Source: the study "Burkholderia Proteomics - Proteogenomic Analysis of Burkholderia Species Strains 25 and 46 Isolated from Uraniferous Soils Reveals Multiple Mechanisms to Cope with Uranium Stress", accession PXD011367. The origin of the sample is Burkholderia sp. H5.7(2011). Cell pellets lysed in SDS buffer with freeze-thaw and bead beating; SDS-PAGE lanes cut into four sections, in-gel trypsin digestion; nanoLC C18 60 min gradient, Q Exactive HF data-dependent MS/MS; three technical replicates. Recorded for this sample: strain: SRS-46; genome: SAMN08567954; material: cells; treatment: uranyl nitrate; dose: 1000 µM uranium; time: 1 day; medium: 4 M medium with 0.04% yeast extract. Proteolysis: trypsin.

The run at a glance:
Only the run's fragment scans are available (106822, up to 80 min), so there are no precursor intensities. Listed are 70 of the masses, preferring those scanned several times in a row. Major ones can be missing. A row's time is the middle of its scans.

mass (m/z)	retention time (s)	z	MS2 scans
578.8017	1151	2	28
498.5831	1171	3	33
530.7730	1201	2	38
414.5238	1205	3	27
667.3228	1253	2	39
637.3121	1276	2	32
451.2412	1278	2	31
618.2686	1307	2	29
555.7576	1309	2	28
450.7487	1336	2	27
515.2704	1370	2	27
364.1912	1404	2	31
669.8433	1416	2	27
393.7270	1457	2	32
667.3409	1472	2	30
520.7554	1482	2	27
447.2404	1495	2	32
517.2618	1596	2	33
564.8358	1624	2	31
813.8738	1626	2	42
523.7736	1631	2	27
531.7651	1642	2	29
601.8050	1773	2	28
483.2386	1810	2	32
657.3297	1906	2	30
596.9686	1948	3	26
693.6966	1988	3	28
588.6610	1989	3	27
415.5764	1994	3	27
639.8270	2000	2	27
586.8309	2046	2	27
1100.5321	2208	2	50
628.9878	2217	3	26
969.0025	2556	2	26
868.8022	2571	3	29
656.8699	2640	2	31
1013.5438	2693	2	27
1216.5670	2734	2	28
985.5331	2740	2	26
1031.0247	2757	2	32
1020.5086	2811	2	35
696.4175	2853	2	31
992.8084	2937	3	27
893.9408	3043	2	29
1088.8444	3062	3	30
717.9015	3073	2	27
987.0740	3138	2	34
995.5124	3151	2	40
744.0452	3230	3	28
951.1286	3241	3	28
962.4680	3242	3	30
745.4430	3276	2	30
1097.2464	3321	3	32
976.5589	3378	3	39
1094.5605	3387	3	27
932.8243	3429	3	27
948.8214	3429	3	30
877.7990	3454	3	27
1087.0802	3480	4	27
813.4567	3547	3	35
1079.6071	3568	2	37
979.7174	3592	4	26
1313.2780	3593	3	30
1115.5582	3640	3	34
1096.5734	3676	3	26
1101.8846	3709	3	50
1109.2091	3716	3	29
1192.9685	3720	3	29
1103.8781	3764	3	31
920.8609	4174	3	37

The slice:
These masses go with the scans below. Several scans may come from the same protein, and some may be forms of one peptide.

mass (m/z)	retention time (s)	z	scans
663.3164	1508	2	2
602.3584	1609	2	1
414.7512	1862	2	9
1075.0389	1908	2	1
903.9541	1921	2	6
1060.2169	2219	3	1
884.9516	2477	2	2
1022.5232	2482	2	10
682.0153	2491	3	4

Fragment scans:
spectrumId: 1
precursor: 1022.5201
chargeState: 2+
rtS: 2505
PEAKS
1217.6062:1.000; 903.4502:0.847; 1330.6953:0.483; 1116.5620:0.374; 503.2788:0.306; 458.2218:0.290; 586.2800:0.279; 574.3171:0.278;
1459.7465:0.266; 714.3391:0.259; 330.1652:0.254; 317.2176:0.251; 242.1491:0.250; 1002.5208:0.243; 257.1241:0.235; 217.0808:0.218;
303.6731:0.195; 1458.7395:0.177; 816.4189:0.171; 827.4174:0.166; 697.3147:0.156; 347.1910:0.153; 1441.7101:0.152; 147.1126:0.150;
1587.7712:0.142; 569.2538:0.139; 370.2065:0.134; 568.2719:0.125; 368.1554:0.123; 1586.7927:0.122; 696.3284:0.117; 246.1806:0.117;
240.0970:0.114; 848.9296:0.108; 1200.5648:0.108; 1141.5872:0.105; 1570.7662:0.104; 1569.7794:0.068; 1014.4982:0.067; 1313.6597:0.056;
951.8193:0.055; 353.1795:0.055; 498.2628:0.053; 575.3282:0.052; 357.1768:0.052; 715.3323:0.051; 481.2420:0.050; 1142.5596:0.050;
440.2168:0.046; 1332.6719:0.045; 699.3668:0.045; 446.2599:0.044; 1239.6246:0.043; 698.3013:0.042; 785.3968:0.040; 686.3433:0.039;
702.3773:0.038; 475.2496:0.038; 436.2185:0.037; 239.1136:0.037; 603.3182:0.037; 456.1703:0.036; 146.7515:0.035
Interpreted peaks:
| m/z | ion |
|---|---|
| 147.1126 | y1 +K |
| 246.1806 | y2 +V |
| 317.2176 | y3 +A |
| 446.2599 | y4 +E |
| 503.2788 | y5 +G |
| 574.3171 | y6 +A |
| 702.3773 | y7 +Q |
| 816.4189 | y8 +N |
| 903.4502 | y9 +S |
| 1002.5208 | y10 +V |
| 1116.5620 | y11 +N |
| 1217.6062 | y12 +T |
| 1330.6953 | y13 +I |
| 1458.7395 | y14 +Q |
| 1586.7927 | y15 +Q |
| 458.2218 | b4 |
| 586.2800 | b5 +Q |
| 714.3391 | b6 +Q |
| 827.4174 | b7 +I |
| 1141.5872 | b10 +TNV |
| 1313.6597 | y13-NH3 |
| 1441.7101 | y14-NH3 |
| 1569.7794 | y15-NH3 |
| 785.3968 | y15-NH3(2+) |
| 440.2168 | b4-H2O |
| 568.2719 | b5-H2O |
| 569.2538 | b5-NH3 |
| 696.3284 | b6-H2O |
| 697.3147 | b6-NH3 |
| 686.3433 | a6 |
| 242.1491 | int(QI) |
| 257.1241 | int(QQ) |
| 357.1768 | int(GEAV) |
| 370.2065 | int(QQI) |
| 1459.7465 | y14+i |
Likeliest peptide: SALE(cam)QQITNVSNQAGEAVK
Probability: 65%
Next best: none
From: a variant or close relative of Coiled stalk of trimeric autotransporter adhesin family protein (DM43_4600, A0AA89CJ12, Burkholderia cepacia), if the peptide is right

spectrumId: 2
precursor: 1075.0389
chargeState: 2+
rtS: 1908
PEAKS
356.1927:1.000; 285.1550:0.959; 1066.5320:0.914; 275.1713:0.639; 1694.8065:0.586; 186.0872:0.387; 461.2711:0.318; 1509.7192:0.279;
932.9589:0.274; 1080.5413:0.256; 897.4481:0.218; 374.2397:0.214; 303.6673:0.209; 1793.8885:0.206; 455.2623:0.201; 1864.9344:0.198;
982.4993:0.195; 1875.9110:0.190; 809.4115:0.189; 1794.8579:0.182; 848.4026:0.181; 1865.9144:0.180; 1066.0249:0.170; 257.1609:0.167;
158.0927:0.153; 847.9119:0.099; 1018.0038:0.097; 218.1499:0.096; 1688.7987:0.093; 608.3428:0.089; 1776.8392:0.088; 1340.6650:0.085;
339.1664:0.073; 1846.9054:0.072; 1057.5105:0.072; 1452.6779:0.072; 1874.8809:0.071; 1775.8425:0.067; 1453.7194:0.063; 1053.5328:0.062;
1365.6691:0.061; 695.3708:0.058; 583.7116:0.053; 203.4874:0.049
Interpreted peaks:
| m/z | ion |
|---|---|
| 218.1499 | y2 +AK |
| 275.1713 | y3 +G |
| 374.2397 | y4 +V |
| 461.2711 | y5 +S |
| 608.3428 | y6 +F |
| 695.3708 | y7 +S |
| 809.4115 | y8 +N |
| 1080.5413 | y10 +RD |
| 1365.6691 | y13 +VAD |
| 1509.7192 | y15 +GS |
| 1694.8065 | y17 +GQ |
| 847.9119 | y17(2+) |
| 1793.8885 | y18 +V |
| 897.4481 | y18(2+) |
| 1864.9344 | y19 +A |
| 932.9589 | y19(2+) |
| 982.4993 | y20(2+) +V |
| 1018.0038 | y21(2+) +A |
| 186.0872 | b2 +NA |
| 285.1550 | b3 +V |
| 356.1927 | b4 +A |
| 455.2623 | b5 +V |
| 1340.6650 | b14 |
| 1688.7987 | b17 +NSF |
| 1775.8425 | b18 +S |
| 1874.8809 | b19 +V |
| 1776.8392 | y18-NH3 |
| 1846.9054 | y19-H2O |
| 339.1664 | b4-NH3 |
| 158.0927 | a2 |
| 257.1609 | a3 |
| 1066.0249 | precursor-H2O(2+) |
| 1066.5320 | precursor-NH3(2+) |
Likeliest peptide: NAVAVGQGSVADRDNSFSVGAK
Probability: 99%
Next best: none
From: Coiled stalk of trimeric autotransporter adhesin family protein (DM43_4600, A0AA89CJ12, Burkholderia cepacia)

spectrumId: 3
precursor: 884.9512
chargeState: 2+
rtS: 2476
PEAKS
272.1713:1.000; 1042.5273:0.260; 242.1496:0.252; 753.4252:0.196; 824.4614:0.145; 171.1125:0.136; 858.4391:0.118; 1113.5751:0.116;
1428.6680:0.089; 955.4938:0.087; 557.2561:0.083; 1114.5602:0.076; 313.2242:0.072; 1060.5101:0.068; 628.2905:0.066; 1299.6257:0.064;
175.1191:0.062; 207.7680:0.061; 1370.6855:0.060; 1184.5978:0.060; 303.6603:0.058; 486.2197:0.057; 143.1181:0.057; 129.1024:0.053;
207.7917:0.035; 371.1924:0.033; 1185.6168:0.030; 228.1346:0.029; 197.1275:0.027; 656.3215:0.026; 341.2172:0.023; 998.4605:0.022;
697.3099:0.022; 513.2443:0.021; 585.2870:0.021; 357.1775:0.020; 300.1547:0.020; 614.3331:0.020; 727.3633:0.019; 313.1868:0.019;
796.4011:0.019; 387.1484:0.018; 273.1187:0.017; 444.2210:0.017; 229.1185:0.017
Interpreted peaks:
| m/z | ion |
|---|---|
| 175.1191 | y1 +R |
| 272.1713 | y2 +P |
| 444.2210 | y4 +GD |
| 753.4252 | y7 +PIV |
| 824.4614 | y8 +A |
| 955.4938 | y9 +M |
| 1042.5273 | y10 +S |
| 1113.5751 | y11 +A |
| 1184.5978 | y12 +A |
| 1299.6257 | y13 +D |
| 1428.6680 | y14 +E |
| 171.1125 | b2 +VA |
| 242.1496 | b3 +A |
| 341.2172 | b4 +V |
| 585.2870 | b6 +ED |
| 656.3215 | b7 +A |
| 727.3633 | b8 +A |
| 998.4605 | b11-H2O |
| 143.1181 | a2 |
| 313.2242 | a4 |
| 229.1185 | int(VE) |
| 300.1547 | int(AVE) |
| 371.1924 | int(AAVE) |
| 387.1484 | int(EDAA) |
Likeliest peptide: VAAVEDAASMAPIVGDPR
Probability: 99%
Next best: none
From: Chromosome partitioning protein ParB (C5615_35985, A0A2S8I1S3, Burkholderia cepacia)

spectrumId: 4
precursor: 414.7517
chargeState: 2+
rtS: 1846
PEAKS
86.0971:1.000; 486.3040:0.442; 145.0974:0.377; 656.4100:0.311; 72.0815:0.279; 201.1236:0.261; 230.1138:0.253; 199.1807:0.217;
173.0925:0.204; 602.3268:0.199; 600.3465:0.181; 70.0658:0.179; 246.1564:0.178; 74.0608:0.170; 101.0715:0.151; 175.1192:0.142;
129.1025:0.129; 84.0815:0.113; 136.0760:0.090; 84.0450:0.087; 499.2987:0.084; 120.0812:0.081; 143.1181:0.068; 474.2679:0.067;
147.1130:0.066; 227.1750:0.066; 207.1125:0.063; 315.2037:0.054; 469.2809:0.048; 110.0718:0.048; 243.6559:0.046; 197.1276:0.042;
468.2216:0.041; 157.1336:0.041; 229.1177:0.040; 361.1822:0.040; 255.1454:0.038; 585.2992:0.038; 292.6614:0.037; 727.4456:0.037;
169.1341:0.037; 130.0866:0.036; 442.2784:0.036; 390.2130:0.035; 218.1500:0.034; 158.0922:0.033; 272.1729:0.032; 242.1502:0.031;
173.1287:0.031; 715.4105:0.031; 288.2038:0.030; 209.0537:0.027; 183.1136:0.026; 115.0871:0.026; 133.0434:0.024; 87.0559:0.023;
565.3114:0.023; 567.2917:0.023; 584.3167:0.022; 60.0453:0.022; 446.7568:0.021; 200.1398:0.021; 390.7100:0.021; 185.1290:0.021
Interpreted peaks:
| m/z | ion |
|---|---|
| 175.1192 | y1 +R |
| 288.2038 | y2 +L |
| 486.3040 | y4 +PT |
| 243.6559 | y4(2+) |
| 656.4100 | y6 +GL |
| 727.4456 | y7 +A |
| 173.0925 | b2 +TA |
| 230.1138 | b3 +G |
| 158.0922 | y1-NH3 |
| 469.2809 | y4-NH3 |
| 74.0608 | a1 |
| 145.0974 | a2 |
| 242.1502 | int(AGL) |
| 70.0658 | immonium P |
| 86.0971 | immonium L/I |
Likeliest peptide: TAGLPTLR
Probability: 90%
Next best: none
From: a variant or close relative of Chromosome partitioning protein ParB (C5615_35985, A0A2S8I1S3, Burkholderia cepacia)

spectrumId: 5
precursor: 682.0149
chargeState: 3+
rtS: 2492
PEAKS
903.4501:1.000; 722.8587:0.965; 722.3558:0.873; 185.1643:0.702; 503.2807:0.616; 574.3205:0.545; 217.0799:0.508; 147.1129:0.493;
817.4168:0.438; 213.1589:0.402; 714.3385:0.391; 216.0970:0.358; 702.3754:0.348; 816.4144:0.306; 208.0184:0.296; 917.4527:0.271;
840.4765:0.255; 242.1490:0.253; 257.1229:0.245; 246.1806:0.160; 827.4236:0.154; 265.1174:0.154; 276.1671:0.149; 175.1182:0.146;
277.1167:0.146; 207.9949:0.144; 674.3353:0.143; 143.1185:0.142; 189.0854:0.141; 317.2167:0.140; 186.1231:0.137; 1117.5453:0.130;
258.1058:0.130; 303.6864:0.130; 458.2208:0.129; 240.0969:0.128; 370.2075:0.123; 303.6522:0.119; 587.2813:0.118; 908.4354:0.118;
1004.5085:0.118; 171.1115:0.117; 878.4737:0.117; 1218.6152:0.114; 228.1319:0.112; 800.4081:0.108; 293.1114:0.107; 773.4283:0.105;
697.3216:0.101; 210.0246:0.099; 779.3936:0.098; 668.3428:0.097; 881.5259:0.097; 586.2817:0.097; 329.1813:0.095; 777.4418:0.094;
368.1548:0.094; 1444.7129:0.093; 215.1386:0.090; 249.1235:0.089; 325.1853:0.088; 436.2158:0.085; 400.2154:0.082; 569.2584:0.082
Interpreted peaks:
| m/z | ion |
|---|---|
| 147.1129 | y1 +K |
| 246.1806 | y2 +V |
| 317.2167 | y3 +A |
| 503.2807 | y5 +GE |
| 574.3205 | y6 +A |
| 702.3754 | y7 +Q |
| 816.4144 | y8 +N |
| 903.4501 | y9 +S |
| 216.0970 | b2 +(cam)-SA |
| 329.1813 | b3 +L |
| 458.2208 | b4 +E |
| 586.2817 | b5 +Q |
| 714.3385 | b6 +Q |
| 827.4236 | b7 +I |
| 569.2584 | b5-NH3 |
| 240.0969 | int(AGE-H2O) |
| 257.1229 | int(QAG) |
| 258.1058 | int(AGE) |
| 370.2075 | int(QQI) |
Likeliest peptide: (cam)-SALEQQITNVSNQAGEAVK
Probability: 65%
Next best: none
From: a variant or close relative of Coiled stalk of trimeric autotransporter adhesin family protein (DM43_4600, A0AA89CJ12, Burkholderia cepacia), if the peptide is right

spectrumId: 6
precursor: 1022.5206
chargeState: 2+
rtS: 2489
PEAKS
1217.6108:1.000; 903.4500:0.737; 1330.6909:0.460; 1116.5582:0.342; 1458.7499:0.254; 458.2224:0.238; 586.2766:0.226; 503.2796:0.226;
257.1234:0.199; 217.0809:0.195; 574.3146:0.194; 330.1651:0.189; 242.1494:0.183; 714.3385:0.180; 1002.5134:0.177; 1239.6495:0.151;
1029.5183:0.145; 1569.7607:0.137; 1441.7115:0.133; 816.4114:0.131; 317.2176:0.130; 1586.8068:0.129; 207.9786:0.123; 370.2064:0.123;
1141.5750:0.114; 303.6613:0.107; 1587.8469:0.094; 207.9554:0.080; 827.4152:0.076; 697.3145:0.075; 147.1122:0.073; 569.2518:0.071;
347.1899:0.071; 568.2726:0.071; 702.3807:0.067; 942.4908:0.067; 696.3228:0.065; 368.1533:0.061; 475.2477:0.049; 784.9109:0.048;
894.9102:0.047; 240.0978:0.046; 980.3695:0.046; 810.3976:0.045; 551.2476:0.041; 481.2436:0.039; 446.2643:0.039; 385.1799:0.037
Interpreted peaks:
| m/z | ion |
|---|---|
| 147.1122 | y1 +K |
| 317.2176 | y3 +AV |
| 446.2643 | y4 +E |
| 503.2796 | y5 +G |
| 574.3146 | y6 +A |
| 702.3807 | y7 +Q |
| 816.4114 | y8 +N |
| 903.4500 | y9 +S |
| 1002.5134 | y10 +V |
| 1116.5582 | y11 +N |
| 1217.6108 | y12 +T |
| 1330.6909 | y13 +I |
| 1458.7499 | y14 +Q |
| 1586.8068 | y15 +Q |
| 458.2224 | b4 |
| 586.2766 | b5 +Q |
| 714.3385 | b6 +Q |
| 827.4152 | b7 +I |
| 1141.5750 | b10 +TNV |
| 1441.7115 | y14-NH3 |
| 1569.7607 | y15-NH3 |
| 784.9109 | y15-H2O(2+) |
| 568.2726 | b5-H2O |
| 569.2518 | b5-NH3 |
| 696.3228 | b6-H2O |
| 697.3145 | b6-NH3 |
| 810.3976 | b7-NH3 |
| 242.1494 | int(QI) |
| 257.1234 | int(QQ) |
| 370.2064 | int(QQI) |
Likeliest peptide: SALE(cam)QQITNVSNQAGEAVK
Probability: 60%
Next best: none
From: a variant or close relative of Coiled stalk of trimeric autotransporter adhesin family protein (DM43_4600, A0AA89CJ12, Burkholderia cepacia), if the peptide is right

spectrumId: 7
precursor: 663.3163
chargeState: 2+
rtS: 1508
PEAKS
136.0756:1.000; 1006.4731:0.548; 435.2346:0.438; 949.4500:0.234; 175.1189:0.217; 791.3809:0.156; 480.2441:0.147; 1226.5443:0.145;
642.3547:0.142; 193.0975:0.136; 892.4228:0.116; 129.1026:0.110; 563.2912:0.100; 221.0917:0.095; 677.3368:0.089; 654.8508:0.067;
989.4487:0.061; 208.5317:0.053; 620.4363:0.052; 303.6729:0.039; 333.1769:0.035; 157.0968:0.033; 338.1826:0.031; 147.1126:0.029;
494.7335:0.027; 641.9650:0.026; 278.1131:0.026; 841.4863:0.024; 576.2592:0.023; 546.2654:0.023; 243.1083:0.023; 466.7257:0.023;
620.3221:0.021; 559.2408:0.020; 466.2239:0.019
Interpreted peaks:
| m/z | ion |
|---|---|
| 175.1189 | y1 +R |
| 338.1826 | y2 +Y |
| 435.2346 | y3 +P |
| 563.2912 | y4 +Q |
| 677.3368 | y5 +N |
| 791.3809 | y6 +N |
| 892.4228 | y7 +T |
| 949.4500 | y8 +G |
| 1006.4731 | y9 +G |
| 1226.5443 | y11 +GY |
| 157.0968 | b2 +VG |
| 546.2654 | y4-NH3 |
| 466.2239 | y8-H2O(2+) |
| 989.4487 | y9-NH3 |
| 494.7335 | y9-H2O(2+) |
| 576.2592 | y10-H2O(2+) |
| 129.1026 | a2 |
| 193.0975 | int(GY-CO) |
| 221.0917 | int(GY) |
| 243.1083 | int(NQ) |
| 278.1131 | int(GYG) |
| 136.0756 | immonium Y |
| 466.7257 | y8-H2O(2+)+i |
Likeliest peptide: VGYGGTNNQPYR
Probability: 99%
Next best: none
From: peptidoglycan lytic exotransglycosylase (DF015_19900, A0AB74D3Q2, Burkholderia ubonensis)

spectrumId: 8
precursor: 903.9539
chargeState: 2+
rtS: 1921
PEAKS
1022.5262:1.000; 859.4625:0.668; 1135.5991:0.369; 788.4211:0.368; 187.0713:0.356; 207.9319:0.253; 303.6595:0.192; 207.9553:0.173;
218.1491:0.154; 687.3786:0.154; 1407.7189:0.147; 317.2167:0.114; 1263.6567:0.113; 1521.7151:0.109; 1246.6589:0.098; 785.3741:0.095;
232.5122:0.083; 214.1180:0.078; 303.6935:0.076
Interpreted peaks:
| m/z | ion |
|---|---|
| 218.1491 | y2 +AK |
| 317.2167 | y3 +V |
| 687.3786 | y6 +NQQ |
| 788.4211 | y7 +T |
| 859.4625 | y8 +A |
| 1022.5262 | y9 +Y |
| 1135.5991 | y10 +L |
| 1263.6567 | y11 +Q |
| 1407.7189 | y13 +GS |
| 187.0713 | b2 +DA |
| 785.3741 | b8 |
| 1246.6589 | y11-NH3 |
| 214.1180 | int(VN) |
Likeliest peptide: DAVNGSQLYATNQQVAK
Probability: 99%
Next best: none
From: Coiled stalk of trimeric autotransporter adhesin family protein (DM43_4600, A0AA89CJ12, Burkholderia cepacia)

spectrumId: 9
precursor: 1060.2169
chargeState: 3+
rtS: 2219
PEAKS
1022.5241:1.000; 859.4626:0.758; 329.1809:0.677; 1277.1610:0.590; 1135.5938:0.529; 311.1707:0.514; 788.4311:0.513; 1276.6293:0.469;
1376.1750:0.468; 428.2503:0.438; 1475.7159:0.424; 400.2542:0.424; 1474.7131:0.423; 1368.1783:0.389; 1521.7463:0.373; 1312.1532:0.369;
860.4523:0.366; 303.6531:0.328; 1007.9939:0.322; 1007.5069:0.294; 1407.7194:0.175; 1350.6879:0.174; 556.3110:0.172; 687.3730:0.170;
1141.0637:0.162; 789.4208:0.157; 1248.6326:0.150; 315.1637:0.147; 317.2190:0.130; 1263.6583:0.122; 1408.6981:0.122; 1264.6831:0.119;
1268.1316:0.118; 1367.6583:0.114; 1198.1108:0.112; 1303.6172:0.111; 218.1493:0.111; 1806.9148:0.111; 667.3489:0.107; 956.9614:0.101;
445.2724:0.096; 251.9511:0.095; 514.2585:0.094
Interpreted peaks:
| m/z | ion |
|---|---|
| 218.1493 | y2 +AK |
| 317.2190 | y3 +V |
| 445.2724 | y4 +Q |
| 687.3730 | y6 +NQ |
| 788.4311 | y7 +T |
| 859.4626 | y8 +A |
| 1022.5241 | y9 +Y |
| 1135.5938 | y10 +L |
| 1263.6583 | y11 +Q |
| 1350.6879 | y12 +S |
| 1407.7194 | y13 +G |
| 1521.7463 | y14 +N |
| 1141.0637 | y22(2+) |
| 1276.6293 | y25(2+) +GTL |
| 1312.1532 | y26(2+) +A |
| 1376.1750 | y27(2+) +Q |
| 329.1809 | b3 +ITN |
| 428.2503 | b4 +V |
| 556.3110 | b5 +Q |
| 1268.1316 | y25-NH3(2+) |
| 1303.6172 | y26-NH3(2+) |
| 1367.6583 | y27-NH3(2+) |
| 311.1707 | b3-H2O |
| 667.3489 | b7-NH3 |
| 400.2542 | a4 |
| 315.1637 | int(TNV) |
Likeliest peptide: ITNVQAGTLGATSTD(cam)AVNGSQLYATNQQVAK
Probability: 35%
Next best: none
From: Coiled stalk of trimeric autotransporter adhesin family protein (DM43_4600, A0AA89CJ12, Burkholderia cepacia), if the peptide is right

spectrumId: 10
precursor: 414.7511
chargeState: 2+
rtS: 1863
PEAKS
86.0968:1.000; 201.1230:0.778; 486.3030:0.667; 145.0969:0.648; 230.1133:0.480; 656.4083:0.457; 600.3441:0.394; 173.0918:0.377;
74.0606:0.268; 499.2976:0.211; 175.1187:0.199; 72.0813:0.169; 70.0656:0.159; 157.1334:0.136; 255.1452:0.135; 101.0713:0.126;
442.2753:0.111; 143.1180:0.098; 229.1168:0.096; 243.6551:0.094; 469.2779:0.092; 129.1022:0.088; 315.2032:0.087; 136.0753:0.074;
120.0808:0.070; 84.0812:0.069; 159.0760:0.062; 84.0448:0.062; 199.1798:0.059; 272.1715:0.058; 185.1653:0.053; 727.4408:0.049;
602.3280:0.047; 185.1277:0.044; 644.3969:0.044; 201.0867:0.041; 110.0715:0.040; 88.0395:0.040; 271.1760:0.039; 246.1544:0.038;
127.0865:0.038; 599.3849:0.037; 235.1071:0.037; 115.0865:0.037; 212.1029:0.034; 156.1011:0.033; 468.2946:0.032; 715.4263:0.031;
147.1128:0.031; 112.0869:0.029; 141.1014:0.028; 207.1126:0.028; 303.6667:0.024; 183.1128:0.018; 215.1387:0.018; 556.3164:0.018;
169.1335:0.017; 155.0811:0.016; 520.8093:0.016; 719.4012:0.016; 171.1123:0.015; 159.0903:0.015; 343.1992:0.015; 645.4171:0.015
Same precursor as scan 4 and at about the same time. The peaks in common include scan 4's b2, b3, y1, y4, y4(2+), y6 and y7.
Interpreted peaks:
| m/z | ion |
|---|---|
| 175.1187 | y1 +R |
| 486.3030 | y4 +PTL |
| 243.6551 | y4(2+) |
| 599.3849 | y5 +L |
| 656.4083 | y6 +G |
| 727.4408 | y7 +A |
| 173.0918 | b2 +TA |
| 230.1133 | b3 +G |
| 343.1992 | b4 +L |
| 271.1760 | y2-NH3 |
| 468.2946 | y4-H2O |
| 469.2779 | y4-NH3 |
| 155.0811 | b2-H2O |
| 212.1029 | b3-H2O |
| 74.0606 | a1 |
| 145.0969 | a2 |
| 315.2032 | a4 |
| 143.1180 | int(GL-CO) |
| 171.1123 | int(GL) |
| 215.1387 | int(TL) |
| 70.0656 | immonium P |
| 86.0968 | immonium L/I |
| 112.0869 | immonium R-NH3 |
Likeliest peptide: TAGLPTLR
Probability: 99%
Next best: none
From: a variant or close relative of Chromosome partitioning protein ParB (C5615_35985, A0A2S8I1S3, Burkholderia cepacia)

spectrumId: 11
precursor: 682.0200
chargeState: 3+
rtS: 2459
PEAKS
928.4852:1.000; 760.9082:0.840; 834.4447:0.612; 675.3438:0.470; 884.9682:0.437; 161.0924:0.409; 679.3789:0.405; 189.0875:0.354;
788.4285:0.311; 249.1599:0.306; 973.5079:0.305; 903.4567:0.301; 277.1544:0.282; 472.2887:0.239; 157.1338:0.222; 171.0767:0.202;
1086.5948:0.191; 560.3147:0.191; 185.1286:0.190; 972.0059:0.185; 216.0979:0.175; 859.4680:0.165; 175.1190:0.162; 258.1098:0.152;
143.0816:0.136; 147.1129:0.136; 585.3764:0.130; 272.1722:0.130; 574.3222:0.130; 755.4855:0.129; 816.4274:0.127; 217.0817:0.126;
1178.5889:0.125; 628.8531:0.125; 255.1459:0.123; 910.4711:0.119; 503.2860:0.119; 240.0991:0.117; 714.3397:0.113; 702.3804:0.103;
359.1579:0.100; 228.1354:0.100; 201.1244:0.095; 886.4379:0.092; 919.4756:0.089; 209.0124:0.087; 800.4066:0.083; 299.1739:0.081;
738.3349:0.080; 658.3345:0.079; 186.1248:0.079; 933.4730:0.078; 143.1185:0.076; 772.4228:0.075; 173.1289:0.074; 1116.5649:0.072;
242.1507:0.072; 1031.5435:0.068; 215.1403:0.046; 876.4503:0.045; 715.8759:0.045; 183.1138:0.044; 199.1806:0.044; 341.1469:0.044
Interpreted peaks:
| m/z | ion |
|---|---|
| 147.1129 | y1 +K |
| 503.2860 | y5 |
| 574.3222 | y6 +A |
| 702.3804 | y7 +Q |
| 816.4274 | y8 +N |
| 903.4567 | y9 +S |
| 1116.5649 | y11 +NV |
| 216.0979 | b2 +(cam)-SA |
| 714.3397 | b6 |
| 928.4852 | b8 +IT |
| 886.4379 | y9-NH3 |
| 910.4711 | b8-H2O |
| 240.0991 | int(AGE-H2O) |
| 258.1098 | int(AGE) |
Likeliest peptide: (cam)-SALEQQITNVSNQAGEAVK
Probability: 55%
Next best: SALE(cam)QQITNVSNQAGEAVK (confidence 5%)
Positional isomers that this scan does not fully resolve.
From: a variant or close relative of Coiled stalk of trimeric autotransporter adhesin family protein (DM43_4600, A0AA89CJ12, Burkholderia cepacia), if the peptide is right

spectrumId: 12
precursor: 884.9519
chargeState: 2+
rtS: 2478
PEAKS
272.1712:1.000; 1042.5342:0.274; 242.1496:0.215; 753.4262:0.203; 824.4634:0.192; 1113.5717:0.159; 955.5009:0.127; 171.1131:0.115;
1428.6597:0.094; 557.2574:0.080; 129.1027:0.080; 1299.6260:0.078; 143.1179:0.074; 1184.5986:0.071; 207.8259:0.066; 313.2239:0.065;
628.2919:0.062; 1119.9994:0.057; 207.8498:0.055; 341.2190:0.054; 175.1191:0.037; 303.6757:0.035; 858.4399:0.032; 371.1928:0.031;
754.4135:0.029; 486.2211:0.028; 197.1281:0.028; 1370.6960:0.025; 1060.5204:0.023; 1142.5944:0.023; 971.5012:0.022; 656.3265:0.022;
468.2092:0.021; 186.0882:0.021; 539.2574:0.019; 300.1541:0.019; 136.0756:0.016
The same precursor as scan 3 and at about the same time. The peaks in common include that scan's y2, y7, y8, y9, y10, y11, y12 and y13.
Interpreted peaks:
| m/z | ion |
|---|---|
| 175.1191 | y1 +R |
| 272.1712 | y2 +P |
| 753.4262 | y7 |
| 824.4634 | y8 +A |
| 955.5009 | y9 +M |
| 1042.5342 | y10 +S |
| 1113.5717 | y11 +A |
| 1184.5986 | y12 +A |
| 1299.6260 | y13 +D |
| 171.1131 | b2 +VA |
| 242.1496 | b3 +A |
| 341.2190 | b4 +V |
| 656.3265 | b7 +EDA |
| 143.1179 | a2 |
| 313.2239 | a4 |
| 300.1541 | int(AVE) |
| 371.1928 | int(AAVE) |
Likeliest peptide: VAAVEDAASMAPIVGDPR
Probability: 99%
Next best: none
From: Chromosome partitioning protein ParB (C5615_35985, A0A2S8I1S3, Burkholderia cepacia)

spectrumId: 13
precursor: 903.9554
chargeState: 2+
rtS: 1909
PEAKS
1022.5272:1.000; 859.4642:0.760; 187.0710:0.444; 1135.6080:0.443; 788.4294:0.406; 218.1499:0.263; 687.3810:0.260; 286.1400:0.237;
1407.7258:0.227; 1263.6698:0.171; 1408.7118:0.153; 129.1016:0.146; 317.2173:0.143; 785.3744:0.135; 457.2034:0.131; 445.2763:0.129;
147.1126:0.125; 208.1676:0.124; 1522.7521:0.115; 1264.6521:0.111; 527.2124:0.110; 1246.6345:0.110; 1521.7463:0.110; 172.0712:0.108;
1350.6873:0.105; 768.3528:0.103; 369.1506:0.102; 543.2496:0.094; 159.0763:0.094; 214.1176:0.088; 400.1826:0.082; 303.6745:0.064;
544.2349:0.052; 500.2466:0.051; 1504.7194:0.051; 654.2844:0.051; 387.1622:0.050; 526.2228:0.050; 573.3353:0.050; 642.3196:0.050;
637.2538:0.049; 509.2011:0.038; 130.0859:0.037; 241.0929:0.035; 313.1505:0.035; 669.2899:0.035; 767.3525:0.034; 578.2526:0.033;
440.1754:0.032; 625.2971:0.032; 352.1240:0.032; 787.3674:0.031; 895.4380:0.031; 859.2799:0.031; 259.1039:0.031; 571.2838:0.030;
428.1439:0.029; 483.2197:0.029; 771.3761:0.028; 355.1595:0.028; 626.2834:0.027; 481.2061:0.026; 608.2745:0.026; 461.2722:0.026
Same precursor as scan 8 and at about the same time. Recurring here: scan 8's y3, y6, y7, y8, y9, y10, y11 and y13.
Interpreted peaks:
| m/z | ion |
|---|---|
| 147.1126 | y1 +K |
| 218.1499 | y2 +A |
| 317.2173 | y3 +V |
| 445.2763 | y4 +Q |
| 573.3353 | y5 +Q |
| 687.3810 | y6 +N |
| 788.4294 | y7 +T |
| 859.4642 | y8 +A |
| 1022.5272 | y9 +Y |
| 1135.6080 | y10 +L |
| 1263.6698 | y11 +Q |
| 1350.6873 | y12 +S |
| 1407.7258 | y13 +G |
| 187.0710 | b2 +DA |
| 286.1400 | b3 +V |
| 400.1826 | b4 +N |
| 457.2034 | b5 +G |
| 544.2349 | b6 +S |
| 785.3744 | b8 +QL |
| 129.1016 | y1-H2O |
| 130.0859 | y1-NH3 |
| 1246.6345 | y11-NH3 |
| 440.1754 | b5-NH3 |
| 526.2228 | b6-H2O |
| 527.2124 | b6-NH3 |
| 654.2844 | b7-H2O |
| 768.3528 | b8-NH3 |
| 159.0763 | a2 |
| 895.4380 | precursor-NH3(2+) |
| 172.0712 | int(NG) |
| 214.1176 | int(VN) |
| 241.0929 | int(NGS-H2O) |
| 259.1039 | int(NGS) |
| 387.1622 | int(NGSQ) |
Likeliest peptide: DAVNGSQLYATNQQVAK
Probability: 99%
Next best: none
From: Coiled stalk of trimeric autotransporter adhesin family protein (DM43_4600, A0AA89CJ12, Burkholderia cepacia)

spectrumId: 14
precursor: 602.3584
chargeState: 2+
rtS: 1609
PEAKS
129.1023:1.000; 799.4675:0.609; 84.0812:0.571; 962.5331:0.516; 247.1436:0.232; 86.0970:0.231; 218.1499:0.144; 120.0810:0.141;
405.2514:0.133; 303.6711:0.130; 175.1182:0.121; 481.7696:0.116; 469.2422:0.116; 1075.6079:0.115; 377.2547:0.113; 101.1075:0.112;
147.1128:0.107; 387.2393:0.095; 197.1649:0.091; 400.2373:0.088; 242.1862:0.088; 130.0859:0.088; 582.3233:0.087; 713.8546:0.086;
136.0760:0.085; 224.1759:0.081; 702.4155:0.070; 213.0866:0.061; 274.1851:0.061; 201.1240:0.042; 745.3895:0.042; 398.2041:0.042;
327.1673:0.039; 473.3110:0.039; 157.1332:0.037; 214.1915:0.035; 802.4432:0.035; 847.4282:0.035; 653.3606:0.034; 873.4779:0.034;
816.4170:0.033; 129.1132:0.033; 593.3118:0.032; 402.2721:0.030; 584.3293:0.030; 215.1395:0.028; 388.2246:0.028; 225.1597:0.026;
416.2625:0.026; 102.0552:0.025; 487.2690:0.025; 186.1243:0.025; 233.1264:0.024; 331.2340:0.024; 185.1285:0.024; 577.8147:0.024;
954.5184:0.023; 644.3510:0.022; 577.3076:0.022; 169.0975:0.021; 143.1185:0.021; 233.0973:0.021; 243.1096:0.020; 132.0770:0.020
Interpreted peaks:
| m/z | ion |
|---|---|
| 147.1128 | y1 +K |
| 218.1499 | y2 +A |
| 331.2340 | y3 +L |
| 402.2721 | y4 +A |
| 473.3110 | y5 +A |
| 702.4155 | y7 +TQ |
| 799.4675 | y8 +P |
| 400.2373 | y8(2+) |
| 962.5331 | y9 +Y |
| 481.7696 | y9(2+) |
| 1075.6079 | y10 +I |
| 242.1862 | b2 +KI |
| 405.2514 | b3 +Y |
| 802.4432 | b7 |
| 873.4779 | b8 +A |
| 129.1023 | y1-H2O |
| 130.0859 | y1-NH3 |
| 201.1240 | y2-NH3 |
| 224.1759 | b2-H2O |
| 225.1597 | b2-NH3 |
| 387.2393 | b3-H2O |
| 388.2246 | b3-NH3 |
| 101.1075 | a1 |
| 214.1915 | a2 |
| 377.2547 | a3 |
| 157.1332 | int(AL-CO) |
| 185.1285 | int(AL) |
| 327.1673 | int(PTQ) |
| 398.2041 | int(PTQA) |
| 469.2422 | int(PTQAA) |
| 582.3233 | int(PTQAAL) |
| 84.0812 | immonium K-NH3 |
| 86.0970 | immonium L/I |
| 136.0760 | immonium Y |
Likeliest peptide: KIYPTQAALAK
Probability: 99%
Next best: none
From: Chromosome partitioning protein ParB (C5615_35985, A0A2S8I1S3, Burkholderia cepacia)

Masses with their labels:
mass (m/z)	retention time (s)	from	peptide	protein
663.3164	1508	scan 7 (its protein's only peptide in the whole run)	VGYGGTNNQPYR	peptidoglycan lytic exotransglycosylase (A0AB74D3Q2) (rests on one peptide)
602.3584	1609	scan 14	KIYPTQAALAK	Chromosome partitioning protein ParB (A0A2S8I1S3)
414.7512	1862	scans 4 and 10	TAGLPTLR	a variant or close relative of Chromosome partitioning protein ParB (A0A2S8I1S3)
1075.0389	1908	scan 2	NAVAVGQGSVADRDNSFSVGAK	Coiled stalk of trimeric autotransporter adhesin family protein (A0AA89CJ12)
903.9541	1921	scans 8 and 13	DAVNGSQLYATNQQVAK	Coiled stalk of trimeric autotransporter adhesin family protein (A0AA89CJ12)
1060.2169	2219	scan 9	ITNVQAGTLGATSTD(cam)AVNGSQLYATNQQVAK (only a guess)	Coiled stalk of trimeric autotransporter adhesin family protein (A0AA89CJ12), if the peptide is right
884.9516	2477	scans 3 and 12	VAAVEDAASMAPIVGDPR	Chromosome partitioning protein ParB (A0A2S8I1S3)
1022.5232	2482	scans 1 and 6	SALE(cam)QQITNVSNQAGEAVK (uncertain)	a variant or close relative of Coiled stalk of trimeric autotransporter adhesin family protein (A0AA89CJ12), if the peptide is right
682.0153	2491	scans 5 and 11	(cam)-SALEQQITNVSNQAGEAVK (uncertain)	a variant or close relative of Coiled stalk of trimeric autotransporter adhesin family protein (A0AA89CJ12), if the peptide is right

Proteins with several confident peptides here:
- Scans 2, 8 and 13: 2 peptides of Coiled stalk of trimeric autotransporter adhesin family protein (DM43_4600, A0AA89CJ12, Burkholderia cepacia). These scans cover residues 914-930 and 1045-1066 of its 1197 residues. Scans 1, 5, 6, 9 and 11 may belong here too.
- Scans 3, 4, 10, 12 and 14: 3 peptides of Chromosome partitioning protein ParB (C5615_35985, A0A2S8I1S3, Burkholderia cepacia) or of its close relatives.